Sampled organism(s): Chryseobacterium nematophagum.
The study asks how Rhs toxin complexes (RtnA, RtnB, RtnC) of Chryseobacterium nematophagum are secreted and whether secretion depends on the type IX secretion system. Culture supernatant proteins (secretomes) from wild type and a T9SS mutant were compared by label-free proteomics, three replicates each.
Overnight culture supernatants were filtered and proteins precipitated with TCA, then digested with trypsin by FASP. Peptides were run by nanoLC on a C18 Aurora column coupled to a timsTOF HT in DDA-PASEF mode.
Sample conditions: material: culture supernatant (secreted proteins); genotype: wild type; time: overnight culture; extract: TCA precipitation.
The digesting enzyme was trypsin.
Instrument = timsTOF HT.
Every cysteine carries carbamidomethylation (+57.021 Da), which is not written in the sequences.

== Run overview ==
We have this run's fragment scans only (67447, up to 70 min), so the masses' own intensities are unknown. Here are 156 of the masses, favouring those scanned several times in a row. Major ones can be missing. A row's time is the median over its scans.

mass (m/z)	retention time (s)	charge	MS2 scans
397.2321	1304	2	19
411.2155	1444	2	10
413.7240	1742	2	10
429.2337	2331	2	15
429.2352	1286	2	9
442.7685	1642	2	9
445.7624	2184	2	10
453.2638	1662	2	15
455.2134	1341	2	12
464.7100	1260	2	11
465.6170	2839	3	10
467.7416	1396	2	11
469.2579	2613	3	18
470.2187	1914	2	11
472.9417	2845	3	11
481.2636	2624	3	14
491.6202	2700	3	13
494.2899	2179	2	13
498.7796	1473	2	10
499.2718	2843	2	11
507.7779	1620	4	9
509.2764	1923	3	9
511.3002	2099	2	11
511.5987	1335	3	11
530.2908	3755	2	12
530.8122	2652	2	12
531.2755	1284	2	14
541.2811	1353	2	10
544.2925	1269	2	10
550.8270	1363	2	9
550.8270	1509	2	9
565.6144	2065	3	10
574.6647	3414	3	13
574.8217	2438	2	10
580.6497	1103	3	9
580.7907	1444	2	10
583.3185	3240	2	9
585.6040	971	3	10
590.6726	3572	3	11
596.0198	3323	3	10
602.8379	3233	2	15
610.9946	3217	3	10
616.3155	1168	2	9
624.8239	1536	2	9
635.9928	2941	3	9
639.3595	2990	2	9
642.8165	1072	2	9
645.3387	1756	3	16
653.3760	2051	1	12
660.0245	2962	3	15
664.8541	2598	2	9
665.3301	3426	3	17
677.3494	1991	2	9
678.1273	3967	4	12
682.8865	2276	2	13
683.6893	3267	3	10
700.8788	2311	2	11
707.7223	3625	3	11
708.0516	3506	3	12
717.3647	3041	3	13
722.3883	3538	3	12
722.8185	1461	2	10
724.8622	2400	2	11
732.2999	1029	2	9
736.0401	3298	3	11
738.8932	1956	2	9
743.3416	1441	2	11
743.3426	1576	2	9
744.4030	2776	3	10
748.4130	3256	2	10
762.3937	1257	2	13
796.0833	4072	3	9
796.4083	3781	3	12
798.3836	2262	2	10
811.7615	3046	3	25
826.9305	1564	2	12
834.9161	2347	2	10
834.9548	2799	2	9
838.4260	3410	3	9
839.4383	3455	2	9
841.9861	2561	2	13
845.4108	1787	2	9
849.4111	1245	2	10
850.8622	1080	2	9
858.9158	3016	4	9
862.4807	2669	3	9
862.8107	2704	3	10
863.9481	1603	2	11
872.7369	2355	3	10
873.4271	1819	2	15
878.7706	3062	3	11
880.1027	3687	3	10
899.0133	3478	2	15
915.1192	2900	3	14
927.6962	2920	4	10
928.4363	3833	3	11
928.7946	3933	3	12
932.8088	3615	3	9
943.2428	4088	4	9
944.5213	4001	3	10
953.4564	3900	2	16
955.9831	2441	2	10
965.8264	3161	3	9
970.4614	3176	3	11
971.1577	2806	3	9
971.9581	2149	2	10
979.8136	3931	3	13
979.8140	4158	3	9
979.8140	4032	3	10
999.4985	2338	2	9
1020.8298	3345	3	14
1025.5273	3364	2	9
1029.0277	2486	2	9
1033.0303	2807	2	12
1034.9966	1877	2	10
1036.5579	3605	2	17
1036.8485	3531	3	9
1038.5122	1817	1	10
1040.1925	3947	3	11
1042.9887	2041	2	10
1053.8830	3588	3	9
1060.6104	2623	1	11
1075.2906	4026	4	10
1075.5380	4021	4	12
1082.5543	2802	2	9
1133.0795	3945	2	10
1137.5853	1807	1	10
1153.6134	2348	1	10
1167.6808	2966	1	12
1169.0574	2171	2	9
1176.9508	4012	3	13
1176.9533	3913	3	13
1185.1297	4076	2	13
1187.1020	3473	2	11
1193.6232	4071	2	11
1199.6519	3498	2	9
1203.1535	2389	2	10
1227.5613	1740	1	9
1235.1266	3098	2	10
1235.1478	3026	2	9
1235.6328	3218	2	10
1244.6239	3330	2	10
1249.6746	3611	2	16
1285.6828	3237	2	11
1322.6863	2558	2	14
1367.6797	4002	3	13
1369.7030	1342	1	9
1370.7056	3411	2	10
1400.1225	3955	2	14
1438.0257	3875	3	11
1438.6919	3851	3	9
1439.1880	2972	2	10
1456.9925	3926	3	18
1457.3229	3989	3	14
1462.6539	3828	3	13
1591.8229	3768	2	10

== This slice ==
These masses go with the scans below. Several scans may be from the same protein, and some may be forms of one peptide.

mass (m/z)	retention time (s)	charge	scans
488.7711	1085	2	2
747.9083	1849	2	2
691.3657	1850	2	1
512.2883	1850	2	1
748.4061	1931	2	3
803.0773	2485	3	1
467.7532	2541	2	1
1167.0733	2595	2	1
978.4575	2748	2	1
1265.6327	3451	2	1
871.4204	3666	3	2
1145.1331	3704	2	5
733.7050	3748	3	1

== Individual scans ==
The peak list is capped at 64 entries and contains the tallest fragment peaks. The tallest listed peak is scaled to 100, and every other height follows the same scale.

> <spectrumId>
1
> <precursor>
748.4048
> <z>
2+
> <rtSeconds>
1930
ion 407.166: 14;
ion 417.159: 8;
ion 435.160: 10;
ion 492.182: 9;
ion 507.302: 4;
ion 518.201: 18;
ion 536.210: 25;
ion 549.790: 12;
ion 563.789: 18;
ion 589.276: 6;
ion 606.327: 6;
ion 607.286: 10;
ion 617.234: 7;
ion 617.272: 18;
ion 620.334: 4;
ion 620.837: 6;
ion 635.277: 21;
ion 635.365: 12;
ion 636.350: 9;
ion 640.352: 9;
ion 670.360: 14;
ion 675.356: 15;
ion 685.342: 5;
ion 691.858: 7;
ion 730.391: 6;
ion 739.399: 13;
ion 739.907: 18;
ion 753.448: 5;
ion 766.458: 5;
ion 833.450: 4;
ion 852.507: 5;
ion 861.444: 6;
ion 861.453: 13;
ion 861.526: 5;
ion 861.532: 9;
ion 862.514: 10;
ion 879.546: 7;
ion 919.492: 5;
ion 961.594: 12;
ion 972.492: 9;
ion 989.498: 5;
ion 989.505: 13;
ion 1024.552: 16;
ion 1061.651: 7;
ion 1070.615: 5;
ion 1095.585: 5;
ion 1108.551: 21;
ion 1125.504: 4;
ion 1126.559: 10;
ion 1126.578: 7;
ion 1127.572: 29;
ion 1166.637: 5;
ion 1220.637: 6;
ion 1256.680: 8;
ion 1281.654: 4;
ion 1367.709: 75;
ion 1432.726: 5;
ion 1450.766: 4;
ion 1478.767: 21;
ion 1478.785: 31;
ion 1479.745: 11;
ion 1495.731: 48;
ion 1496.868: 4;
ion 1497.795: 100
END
Peptide call: ITDAAGN(deam)VIHSAVAR
Probability correct: 90%
Source protein: T9SS C-terminal target domain-containing protein (D1632_15845, A0A3M7L9A0)
Interpreted peaks:
640.352 y6+
691.858 y14++
739.399 p-H2O++
739.907 p-H2O++ 13C
753.448 y7+
852.507 y8+
1024.552 y10+
1095.585 y11+
1166.637 y12+
1281.654 y13+

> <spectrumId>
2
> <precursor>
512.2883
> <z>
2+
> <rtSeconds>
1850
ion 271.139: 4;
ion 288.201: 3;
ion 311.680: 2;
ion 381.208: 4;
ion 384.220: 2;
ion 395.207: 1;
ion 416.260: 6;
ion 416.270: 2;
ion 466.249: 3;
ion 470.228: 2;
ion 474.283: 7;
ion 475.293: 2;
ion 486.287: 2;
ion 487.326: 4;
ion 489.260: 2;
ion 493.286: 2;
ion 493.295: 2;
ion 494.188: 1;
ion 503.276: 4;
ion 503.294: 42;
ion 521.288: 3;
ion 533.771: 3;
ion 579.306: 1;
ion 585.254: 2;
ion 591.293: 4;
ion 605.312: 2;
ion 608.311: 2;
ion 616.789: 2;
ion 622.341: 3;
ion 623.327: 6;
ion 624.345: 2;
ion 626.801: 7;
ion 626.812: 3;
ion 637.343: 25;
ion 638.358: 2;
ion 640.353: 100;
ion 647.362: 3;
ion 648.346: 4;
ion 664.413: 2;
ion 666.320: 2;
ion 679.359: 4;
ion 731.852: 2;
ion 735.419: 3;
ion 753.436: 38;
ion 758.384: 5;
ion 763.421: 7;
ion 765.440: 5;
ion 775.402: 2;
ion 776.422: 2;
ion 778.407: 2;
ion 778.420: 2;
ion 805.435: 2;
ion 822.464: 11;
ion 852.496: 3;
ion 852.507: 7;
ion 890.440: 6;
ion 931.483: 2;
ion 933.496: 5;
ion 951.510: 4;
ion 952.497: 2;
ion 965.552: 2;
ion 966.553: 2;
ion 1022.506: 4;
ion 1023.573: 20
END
Against scan 1, this peptide measures about 472.23 Da lighter. Recurring here: that scan's y6+, y7+ and y8+.
Peptide call: GNVIHSAVAR
Probability correct: 99%
Source protein: T9SS C-terminal target domain-containing protein (D1632_15845, A0A3M7L9A0)
Interpreted peaks:
271.139 b3+
311.680 y6-H2O++
381.208 b8-NH3++
384.220 b4+
395.207 internal HSAV
416.260 y4+
493.286 a5+
503.276 p-H2O++
503.294 y5+
521.288 b5+
591.293 b6-NH3+
608.311 b6+
622.341 y6-H2O+
623.327 y6-NH3+
640.353 y6+
679.359 b7+
735.419 y7-H2O+
753.436 y7+
778.420 b8+
852.507 y8+
966.553 y9+
1023.573 p+

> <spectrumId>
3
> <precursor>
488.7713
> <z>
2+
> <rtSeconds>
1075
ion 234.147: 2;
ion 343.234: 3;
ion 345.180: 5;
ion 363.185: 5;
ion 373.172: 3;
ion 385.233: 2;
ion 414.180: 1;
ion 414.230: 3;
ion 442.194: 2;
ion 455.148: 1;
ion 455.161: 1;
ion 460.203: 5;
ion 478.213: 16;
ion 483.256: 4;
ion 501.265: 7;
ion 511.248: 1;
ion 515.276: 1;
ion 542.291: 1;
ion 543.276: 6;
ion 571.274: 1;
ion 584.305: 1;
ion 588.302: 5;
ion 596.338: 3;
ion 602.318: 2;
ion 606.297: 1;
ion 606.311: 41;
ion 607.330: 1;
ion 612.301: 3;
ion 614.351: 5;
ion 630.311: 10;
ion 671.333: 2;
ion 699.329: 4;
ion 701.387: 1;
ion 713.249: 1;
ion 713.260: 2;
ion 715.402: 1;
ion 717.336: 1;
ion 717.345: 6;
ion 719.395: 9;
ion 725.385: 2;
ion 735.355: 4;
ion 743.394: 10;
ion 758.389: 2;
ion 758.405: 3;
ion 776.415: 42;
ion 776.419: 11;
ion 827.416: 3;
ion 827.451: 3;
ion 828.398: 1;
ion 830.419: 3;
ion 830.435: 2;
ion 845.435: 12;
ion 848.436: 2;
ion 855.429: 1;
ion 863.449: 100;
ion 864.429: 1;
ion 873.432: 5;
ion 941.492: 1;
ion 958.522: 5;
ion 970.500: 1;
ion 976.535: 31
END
Peptide call: LSGIKDESK
Probability correct: 99%
Source protein: T9SS C-terminal target domain-containing protein (D1632_15845, A0A3M7L9A0)
Interpreted peaks:
234.147 y2+
345.180 y3-H2O+
363.185 y3+
373.172 internal KDE
460.203 y4-H2O+
478.213 y4+
588.302 y5-H2O+
596.338 b6-H2O+
606.311 y5+
614.351 b6+
701.387 y6-H2O+
715.402 a7+
719.395 y6+
725.385 b7-H2O+
743.394 b7+
758.405 y7-H2O+
776.415 y7+
830.419 b8+
845.435 y8-H2O+
863.449 y8+
976.535 p+

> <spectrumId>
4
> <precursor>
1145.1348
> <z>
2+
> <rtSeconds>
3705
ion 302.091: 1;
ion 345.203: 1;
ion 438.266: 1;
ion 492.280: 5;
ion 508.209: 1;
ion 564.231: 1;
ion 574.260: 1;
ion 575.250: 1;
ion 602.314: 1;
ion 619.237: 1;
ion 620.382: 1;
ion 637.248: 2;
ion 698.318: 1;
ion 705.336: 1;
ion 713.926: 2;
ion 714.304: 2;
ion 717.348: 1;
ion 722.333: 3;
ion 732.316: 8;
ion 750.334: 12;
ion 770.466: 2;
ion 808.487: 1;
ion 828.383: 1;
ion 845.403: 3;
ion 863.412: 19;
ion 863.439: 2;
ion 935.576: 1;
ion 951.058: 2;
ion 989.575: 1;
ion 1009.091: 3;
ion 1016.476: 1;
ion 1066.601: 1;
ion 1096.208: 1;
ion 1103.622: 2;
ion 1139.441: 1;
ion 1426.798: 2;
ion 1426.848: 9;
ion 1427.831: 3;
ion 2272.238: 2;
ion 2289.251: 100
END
Peptide call: SADDFTLIPIINAGGALKPFTK
Probability correct: 90%
Source protein: T9SS C-terminal target domain-containing protein (D1632_15845, A0A3M7L9A0)
Interpreted peaks:
492.280 y4+
619.237 b6-H2O+
620.382 y5+
637.248 b6+
713.926 y14++
722.333 a7+
732.316 b7-H2O+
750.334 b7+
770.466 y15++
845.403 b8-H2O+
863.412 b8+
951.058 y18++
989.575 y10+
1103.622 y11+
1426.848 y14+
2289.251 p+

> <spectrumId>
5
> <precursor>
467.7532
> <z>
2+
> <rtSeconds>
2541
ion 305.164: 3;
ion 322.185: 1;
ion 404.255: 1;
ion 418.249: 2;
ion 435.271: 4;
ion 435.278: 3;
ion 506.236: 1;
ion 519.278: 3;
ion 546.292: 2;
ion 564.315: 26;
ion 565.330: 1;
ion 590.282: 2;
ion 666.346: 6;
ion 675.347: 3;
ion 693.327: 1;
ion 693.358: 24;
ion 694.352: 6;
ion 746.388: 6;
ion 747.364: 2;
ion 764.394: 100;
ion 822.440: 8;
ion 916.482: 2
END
Peptide call: GIAEELFR
Probability correct: 99%
Source protein: T9SS C-terminal target domain-containing protein (D1632_15845, A0A3M7L9A0)
Interpreted peaks:
305.164 y2-NH3+
322.185 y2+
418.249 y3-NH3+
435.271 y3+
564.315 y4+
675.347 y5-H2O+
693.358 y5+
746.388 y6-H2O+
747.364 y6-NH3+
764.394 y6+

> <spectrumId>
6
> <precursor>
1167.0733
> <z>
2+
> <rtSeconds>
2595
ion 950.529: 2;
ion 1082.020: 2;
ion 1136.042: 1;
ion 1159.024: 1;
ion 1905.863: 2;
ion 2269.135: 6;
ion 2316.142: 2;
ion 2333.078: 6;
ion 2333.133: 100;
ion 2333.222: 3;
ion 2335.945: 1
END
Peptide call: VASGIYFVLM(ox)TNEDGSDKATAK
Probability correct: 60%
Source protein: T9SS C-terminal target domain-containing protein (D1632_15845, A0A3M7L9A0), if the peptide is right
Interpreted peaks:
950.529 b9+
1082.020 y20++
1905.863 y17+
2333.133 p+

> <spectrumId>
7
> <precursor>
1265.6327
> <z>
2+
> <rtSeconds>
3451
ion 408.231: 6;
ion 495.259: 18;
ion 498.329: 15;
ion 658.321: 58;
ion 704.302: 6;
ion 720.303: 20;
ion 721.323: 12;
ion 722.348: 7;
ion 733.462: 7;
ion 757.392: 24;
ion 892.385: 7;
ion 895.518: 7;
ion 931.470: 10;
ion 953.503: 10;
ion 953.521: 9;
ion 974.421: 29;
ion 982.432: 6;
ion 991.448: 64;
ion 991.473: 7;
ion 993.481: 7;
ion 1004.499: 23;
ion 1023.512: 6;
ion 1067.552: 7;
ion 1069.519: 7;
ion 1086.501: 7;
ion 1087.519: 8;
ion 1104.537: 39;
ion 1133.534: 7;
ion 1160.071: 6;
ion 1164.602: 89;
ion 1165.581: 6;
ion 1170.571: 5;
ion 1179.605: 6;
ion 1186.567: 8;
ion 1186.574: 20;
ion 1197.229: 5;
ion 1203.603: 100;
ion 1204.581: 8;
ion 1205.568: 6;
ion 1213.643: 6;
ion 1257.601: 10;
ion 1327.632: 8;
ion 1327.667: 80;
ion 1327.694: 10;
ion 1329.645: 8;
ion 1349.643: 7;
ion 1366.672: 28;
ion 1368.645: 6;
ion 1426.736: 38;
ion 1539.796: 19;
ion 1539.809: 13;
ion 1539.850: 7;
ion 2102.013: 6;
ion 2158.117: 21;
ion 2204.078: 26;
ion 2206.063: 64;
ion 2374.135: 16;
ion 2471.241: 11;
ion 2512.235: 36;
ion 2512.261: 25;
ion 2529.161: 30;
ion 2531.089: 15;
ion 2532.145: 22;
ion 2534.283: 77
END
Peptide call: GDVTSNFGNVLVYPNPVVYSNFK
Probability correct: 99%
Source protein: T9SS C-terminal target domain-containing protein (D1632_15845, A0A3M7L9A0)
Interpreted peaks:
408.231 y3+
495.259 y4+
658.321 y5+
704.302 b7-NH3+
721.323 b7+
757.392 y6+
892.385 b9+
953.503 y8+
974.421 b10-NH3+
991.448 b10+
1067.552 y9+
1086.501 b11-H2O+
1087.519 b11-NH3+
1104.537 b11+
1164.602 y10+
1179.605 y21++
1186.574 b12-NH3+
1203.603 b12+
1327.667 y11+
1349.643 b13-NH3+
1366.672 b13+
1426.736 y12+
1539.809 y13+
2158.117 y19+

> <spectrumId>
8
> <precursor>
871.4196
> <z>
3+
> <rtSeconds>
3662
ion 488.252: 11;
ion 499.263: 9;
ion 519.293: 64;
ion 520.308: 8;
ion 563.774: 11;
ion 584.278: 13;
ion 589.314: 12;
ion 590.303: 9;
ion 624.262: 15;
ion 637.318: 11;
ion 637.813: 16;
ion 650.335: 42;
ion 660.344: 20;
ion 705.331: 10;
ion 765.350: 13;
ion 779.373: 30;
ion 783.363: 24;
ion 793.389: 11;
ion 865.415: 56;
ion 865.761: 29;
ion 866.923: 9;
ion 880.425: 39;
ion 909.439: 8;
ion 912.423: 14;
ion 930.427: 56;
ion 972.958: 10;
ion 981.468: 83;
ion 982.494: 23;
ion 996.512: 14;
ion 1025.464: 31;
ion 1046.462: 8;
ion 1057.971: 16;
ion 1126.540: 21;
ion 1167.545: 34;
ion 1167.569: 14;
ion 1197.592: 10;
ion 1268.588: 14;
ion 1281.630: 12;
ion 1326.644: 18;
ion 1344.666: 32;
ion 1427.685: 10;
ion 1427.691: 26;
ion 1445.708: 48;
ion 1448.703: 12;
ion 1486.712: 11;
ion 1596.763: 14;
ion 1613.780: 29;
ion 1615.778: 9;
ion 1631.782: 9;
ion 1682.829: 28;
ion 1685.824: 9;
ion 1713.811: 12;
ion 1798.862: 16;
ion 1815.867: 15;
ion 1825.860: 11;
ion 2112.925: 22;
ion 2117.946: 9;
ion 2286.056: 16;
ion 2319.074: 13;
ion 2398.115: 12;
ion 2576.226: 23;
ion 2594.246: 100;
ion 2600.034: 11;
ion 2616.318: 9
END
Peptide call: THDLNTTFPVFATWTTEMPGAFK
Probability correct: 99%
Source protein: T9SS C-terminal target domain-containing protein (D1632_15845, A0A3M7L9A0)
Interpreted peaks:
519.293 y5+
563.774 b10++
584.278 y10++
637.318 b11++
650.335 y6+
765.350 b7-H2O+
779.373 y7+
783.363 b7+
793.389 y14++
865.415 p-H2O+++
865.761 p-NH3+++
866.923 b15++
880.425 y8+
912.423 b8-H2O+
930.427 b8+
972.958 b17-H2O++
981.468 y9+
1126.540 b10+
1167.545 y10+
1268.588 y11+
1326.644 b12-H2O+
1344.666 b12+
1427.691 b13-H2O+
1445.708 b13+
1486.712 y13+
1613.780 b14-H2O+
1631.782 b14+
1682.829 y15+
1815.867 b16-H2O+
2319.074 b21+

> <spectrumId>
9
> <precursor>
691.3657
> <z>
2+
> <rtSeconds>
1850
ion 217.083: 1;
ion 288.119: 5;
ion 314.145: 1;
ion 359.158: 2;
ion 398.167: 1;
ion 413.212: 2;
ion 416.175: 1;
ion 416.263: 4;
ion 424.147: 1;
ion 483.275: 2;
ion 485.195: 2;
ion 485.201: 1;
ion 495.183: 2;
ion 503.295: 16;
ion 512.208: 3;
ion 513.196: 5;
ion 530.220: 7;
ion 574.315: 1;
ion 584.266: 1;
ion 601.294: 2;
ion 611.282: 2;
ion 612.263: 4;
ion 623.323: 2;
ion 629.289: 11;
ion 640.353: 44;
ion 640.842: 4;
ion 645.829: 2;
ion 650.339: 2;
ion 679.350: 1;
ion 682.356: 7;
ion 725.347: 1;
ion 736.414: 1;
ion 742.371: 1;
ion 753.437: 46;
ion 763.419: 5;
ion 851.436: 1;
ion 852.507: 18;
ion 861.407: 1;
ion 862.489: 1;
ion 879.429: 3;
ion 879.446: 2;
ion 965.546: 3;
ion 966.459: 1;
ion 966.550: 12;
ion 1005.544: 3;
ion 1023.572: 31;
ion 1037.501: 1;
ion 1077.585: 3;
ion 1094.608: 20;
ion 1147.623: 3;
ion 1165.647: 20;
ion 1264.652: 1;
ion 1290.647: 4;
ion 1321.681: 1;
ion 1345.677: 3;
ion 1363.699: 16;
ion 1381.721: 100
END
Relative to scan 2, this peptide measures about 358.15 Da heavier. Shared peaks include scan 2's y4+, y5+, y6+, y7+, y8+ and y9+. Shifted by that mass: scan 2's b3+ to 629.289 (b7+ here), b4+ to 742.371 (b8+ here), b5+ to 879.429 (b9+ here), b6+ to 966.459 (b10+ here), b7+ to 1037.501 (b11+ here).
Peptide call: TDAAGNVIHSAVAR
Probability correct: 99%
Source protein: T9SS C-terminal target domain-containing protein (D1632_15845, A0A3M7L9A0)
Interpreted peaks:
217.083 b2+
288.119 b3+
314.145 internal AAGN
359.158 b4+
398.167 b5-H2O+
416.175 b5+
416.263 y4+
503.295 y5+
512.208 b6-H2O+
513.196 b6-NH3+
530.220 b6+
574.315 y12-H2O++
601.294 a7+
611.282 b7-H2O+
612.263 b7-NH3+
623.323 y6-NH3+
629.289 b7+
640.353 y6+
640.842 y13++
682.356 p-H2O++
725.347 b8-NH3+
736.414 y7-NH3+
742.371 b8+
753.437 y7+
851.436 a9+
852.507 y8+
879.429 b9+
966.459 b10+
966.550 y9+
1023.572 y10+
1037.501 b11+
1077.585 y11-NH3+
1094.608 y11+
1147.623 y12-H2O+
1165.647 y12+
1381.721 p+

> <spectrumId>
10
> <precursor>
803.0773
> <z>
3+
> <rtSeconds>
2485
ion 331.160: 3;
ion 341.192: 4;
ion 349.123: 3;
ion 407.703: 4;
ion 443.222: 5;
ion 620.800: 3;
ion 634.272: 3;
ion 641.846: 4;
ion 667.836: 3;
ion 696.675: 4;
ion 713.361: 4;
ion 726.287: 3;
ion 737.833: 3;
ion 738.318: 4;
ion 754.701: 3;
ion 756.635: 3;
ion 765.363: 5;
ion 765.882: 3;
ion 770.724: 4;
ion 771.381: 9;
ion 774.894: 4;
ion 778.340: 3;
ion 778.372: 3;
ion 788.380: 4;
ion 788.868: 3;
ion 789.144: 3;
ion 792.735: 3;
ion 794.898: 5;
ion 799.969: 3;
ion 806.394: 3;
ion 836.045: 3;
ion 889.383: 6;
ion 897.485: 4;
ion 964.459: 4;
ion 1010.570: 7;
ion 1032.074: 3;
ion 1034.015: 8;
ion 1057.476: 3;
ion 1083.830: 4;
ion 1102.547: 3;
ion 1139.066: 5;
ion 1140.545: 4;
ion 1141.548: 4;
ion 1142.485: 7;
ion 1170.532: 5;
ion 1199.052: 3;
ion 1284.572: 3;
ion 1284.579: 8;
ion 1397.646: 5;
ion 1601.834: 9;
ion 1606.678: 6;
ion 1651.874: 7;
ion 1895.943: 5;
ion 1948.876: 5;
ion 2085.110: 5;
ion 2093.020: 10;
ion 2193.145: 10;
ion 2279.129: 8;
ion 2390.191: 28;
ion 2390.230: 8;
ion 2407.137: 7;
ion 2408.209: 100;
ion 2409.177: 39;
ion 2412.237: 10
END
Peptide call: KWTDQFSYNNILAIKEDHGK
Probability correct: 99%
Source protein: T9SS C-terminal target domain-containing protein (D1632_15845, A0A3M7L9A0)
Interpreted peaks:
341.192 y3+
634.272 b10-NH3++
713.361 y6+
788.380 b6-H2O+
806.394 b6+
897.485 y8+
1010.570 y9+
1034.015 b17++
1102.547 b18++
1170.532 b9+
1284.572 b10+
1397.646 b11+
1601.834 y14+
2093.020 y18+
2279.129 y19+

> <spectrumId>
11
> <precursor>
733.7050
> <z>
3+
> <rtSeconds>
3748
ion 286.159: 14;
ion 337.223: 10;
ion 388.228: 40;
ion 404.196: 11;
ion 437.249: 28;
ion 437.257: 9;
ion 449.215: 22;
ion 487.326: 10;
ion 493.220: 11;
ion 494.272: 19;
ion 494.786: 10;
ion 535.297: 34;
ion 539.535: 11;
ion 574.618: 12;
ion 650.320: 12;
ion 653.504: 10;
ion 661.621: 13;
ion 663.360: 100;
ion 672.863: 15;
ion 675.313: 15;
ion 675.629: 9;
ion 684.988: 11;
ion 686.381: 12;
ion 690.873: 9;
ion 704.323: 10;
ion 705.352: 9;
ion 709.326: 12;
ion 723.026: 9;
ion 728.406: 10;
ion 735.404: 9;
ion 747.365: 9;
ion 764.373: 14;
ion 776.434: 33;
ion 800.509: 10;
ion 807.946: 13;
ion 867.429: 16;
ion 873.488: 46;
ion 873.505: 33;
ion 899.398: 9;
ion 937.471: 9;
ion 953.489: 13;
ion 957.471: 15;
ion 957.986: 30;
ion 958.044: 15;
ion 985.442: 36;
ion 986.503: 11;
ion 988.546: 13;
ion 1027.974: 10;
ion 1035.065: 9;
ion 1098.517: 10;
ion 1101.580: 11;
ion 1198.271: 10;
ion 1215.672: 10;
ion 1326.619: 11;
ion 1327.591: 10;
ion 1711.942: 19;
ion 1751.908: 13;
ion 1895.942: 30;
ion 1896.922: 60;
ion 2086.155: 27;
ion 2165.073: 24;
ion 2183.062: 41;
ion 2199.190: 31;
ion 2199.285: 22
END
Peptide call: WVYPEYFLNNPIQFNVR
Probability correct: 99%
Source protein: T9SS C-terminal target domain-containing protein (D1632_15845, A0A3M7L9A0)
Interpreted peaks:
286.159 b2+
388.228 y3+
437.249 y7++
449.215 b3+
494.272 y8++
535.297 y4+
650.320 internal PEYFL
663.360 y5+
672.863 y11-NH3++
675.313 b5+
776.434 y6+
867.429 y14-NH3++
873.488 y7+
957.471 y15++
985.442 b7+
1098.517 b8+
1101.580 y9+
1326.619 b10+
1895.942 y15-H2O+
1896.922 y15-NH3+

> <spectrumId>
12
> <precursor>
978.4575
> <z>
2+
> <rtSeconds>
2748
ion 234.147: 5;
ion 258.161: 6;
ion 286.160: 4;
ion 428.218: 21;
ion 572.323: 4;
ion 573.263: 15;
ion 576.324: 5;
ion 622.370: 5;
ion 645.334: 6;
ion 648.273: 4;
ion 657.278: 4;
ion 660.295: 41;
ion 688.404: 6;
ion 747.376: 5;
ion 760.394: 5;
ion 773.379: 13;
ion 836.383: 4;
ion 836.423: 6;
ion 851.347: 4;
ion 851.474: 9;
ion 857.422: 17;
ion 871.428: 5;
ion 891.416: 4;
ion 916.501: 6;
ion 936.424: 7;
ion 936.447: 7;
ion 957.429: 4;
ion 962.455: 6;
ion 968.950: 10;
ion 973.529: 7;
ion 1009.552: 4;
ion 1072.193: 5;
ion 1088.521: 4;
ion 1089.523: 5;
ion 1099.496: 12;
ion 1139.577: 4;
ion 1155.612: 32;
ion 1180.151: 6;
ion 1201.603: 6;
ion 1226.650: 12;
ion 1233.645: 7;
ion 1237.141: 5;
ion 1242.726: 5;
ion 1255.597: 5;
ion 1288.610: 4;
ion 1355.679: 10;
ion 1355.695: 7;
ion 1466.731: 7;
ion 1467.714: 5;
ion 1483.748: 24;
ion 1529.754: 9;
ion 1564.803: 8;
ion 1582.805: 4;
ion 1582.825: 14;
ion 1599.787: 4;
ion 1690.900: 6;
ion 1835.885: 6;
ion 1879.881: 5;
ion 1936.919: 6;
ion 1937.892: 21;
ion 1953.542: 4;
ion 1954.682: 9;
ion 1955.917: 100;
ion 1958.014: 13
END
Peptide call: WVSVDGGGVYYLSPDGER
Probability correct: 90%
Source protein: T9SS C-terminal target domain-containing protein (D1632_15845, A0A3M7L9A0)
Interpreted peaks:
258.161 a2+
286.160 b2+
573.263 y5+
660.295 y6+
773.379 y7+
857.422 b9+
936.447 y8+
1099.496 y9+
1255.597 y11+
1955.917 p+

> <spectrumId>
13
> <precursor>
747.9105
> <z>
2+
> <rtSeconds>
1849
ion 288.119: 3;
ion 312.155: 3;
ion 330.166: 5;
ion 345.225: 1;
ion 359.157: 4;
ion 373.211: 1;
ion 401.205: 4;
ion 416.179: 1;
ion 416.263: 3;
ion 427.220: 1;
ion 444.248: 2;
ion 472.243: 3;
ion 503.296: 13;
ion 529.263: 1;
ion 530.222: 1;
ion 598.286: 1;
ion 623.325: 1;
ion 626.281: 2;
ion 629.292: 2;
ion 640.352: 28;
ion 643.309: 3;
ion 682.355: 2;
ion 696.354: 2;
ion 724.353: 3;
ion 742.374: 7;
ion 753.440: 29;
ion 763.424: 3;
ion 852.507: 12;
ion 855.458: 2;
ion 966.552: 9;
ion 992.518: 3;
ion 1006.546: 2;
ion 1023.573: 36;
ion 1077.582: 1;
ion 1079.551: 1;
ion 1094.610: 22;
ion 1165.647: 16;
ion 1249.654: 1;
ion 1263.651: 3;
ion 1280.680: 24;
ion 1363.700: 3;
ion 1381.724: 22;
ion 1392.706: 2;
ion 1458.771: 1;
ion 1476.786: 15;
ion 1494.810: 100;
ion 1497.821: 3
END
Compared with scan 1, this peptide measures about 0.99 Da lighter. Shared peaks include scan 1's y6+, y7+ and y8+. Moved by the same mass: scan 1's y10+ to 1023.573, y11+ to 1094.610, y12+ to 1165.647, y13+ to 1280.680.
Peptide call: ITDAAGNVIHSAVAR
Probability correct: 99%
Source protein: T9SS C-terminal target domain-containing protein (D1632_15845, A0A3M7L9A0)
Interpreted peaks:
288.119 internal TDA
312.155 b3-H2O+
330.166 b3+
345.225 y3+
359.157 internal TDAA
373.211 a4+
401.205 b4+
416.263 y4+
444.248 a5+
472.243 b5+
503.296 y5+
529.263 b6+
623.325 y6-NH3+
626.281 b7-NH3+
640.352 y6+
643.309 b7+
682.355 y14-H2O++
742.374 b8+
753.440 y7+
852.507 y8+
855.458 b9+
966.552 y9+
992.518 b10+
1006.546 y10-NH3+
1023.573 y10+
1077.582 y11-NH3+
1079.551 b11+
1094.610 y11+
1165.647 y12+
1249.654 b13+
1263.651 y13-NH3+
1280.680 y13+
1363.700 y14-H2O+
1381.724 y14+
1494.810 p+

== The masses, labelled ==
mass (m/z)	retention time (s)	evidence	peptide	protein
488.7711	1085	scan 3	LSGIKDESK	T9SS C-terminal target domain-containing protein (A0A3M7L9A0)
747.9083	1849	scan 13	ITDAAGNVIHSAVAR	T9SS C-terminal target domain-containing protein (A0A3M7L9A0)
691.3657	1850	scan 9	TDAAGNVIHSAVAR	T9SS C-terminal target domain-containing protein (A0A3M7L9A0)
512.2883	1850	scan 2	GNVIHSAVAR	T9SS C-terminal target domain-containing protein (A0A3M7L9A0)
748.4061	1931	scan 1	ITDAAGN(deam)VIHSAVAR	T9SS C-terminal target domain-containing protein (A0A3M7L9A0)
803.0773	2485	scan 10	KWTDQFSYNNILAIKEDHGK	T9SS C-terminal target domain-containing protein (A0A3M7L9A0)
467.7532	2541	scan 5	GIAEELFR	T9SS C-terminal target domain-containing protein (A0A3M7L9A0)
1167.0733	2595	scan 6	VASGIYFVLM(ox)TNEDGSDKATAK (uncertain)	T9SS C-terminal target domain-containing protein (A0A3M7L9A0), if the peptide is right
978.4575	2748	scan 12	WVSVDGGGVYYLSPDGER	T9SS C-terminal target domain-containing protein (A0A3M7L9A0)
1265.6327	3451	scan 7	GDVTSNFGNVLVYPNPVVYSNFK	T9SS C-terminal target domain-containing protein (A0A3M7L9A0)
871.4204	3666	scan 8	THDLNTTFPVFATWTTEMPGAFK	T9SS C-terminal target domain-containing protein (A0A3M7L9A0)
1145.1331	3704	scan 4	SADDFTLIPIINAGGALKPFTK	T9SS C-terminal target domain-containing protein (A0A3M7L9A0)
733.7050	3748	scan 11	WVYPEYFLNNPIQFNVR	T9SS C-terminal target domain-containing protein (A0A3M7L9A0)

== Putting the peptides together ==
- Scans 1, 2, 3, 4, 5, 7, 8, 9, 10, 11, 12 and 13: 11 peptides of T9SS C-terminal target domain-containing protein (D1632_15845, A0A3M7L9A0). These scans cover residues 21-40, 183-205, 292-300, 351-367, 450-471, 562-569, 585-602, 647-669 and 685-699 of its 741 residues. Scan 6 may belong here too.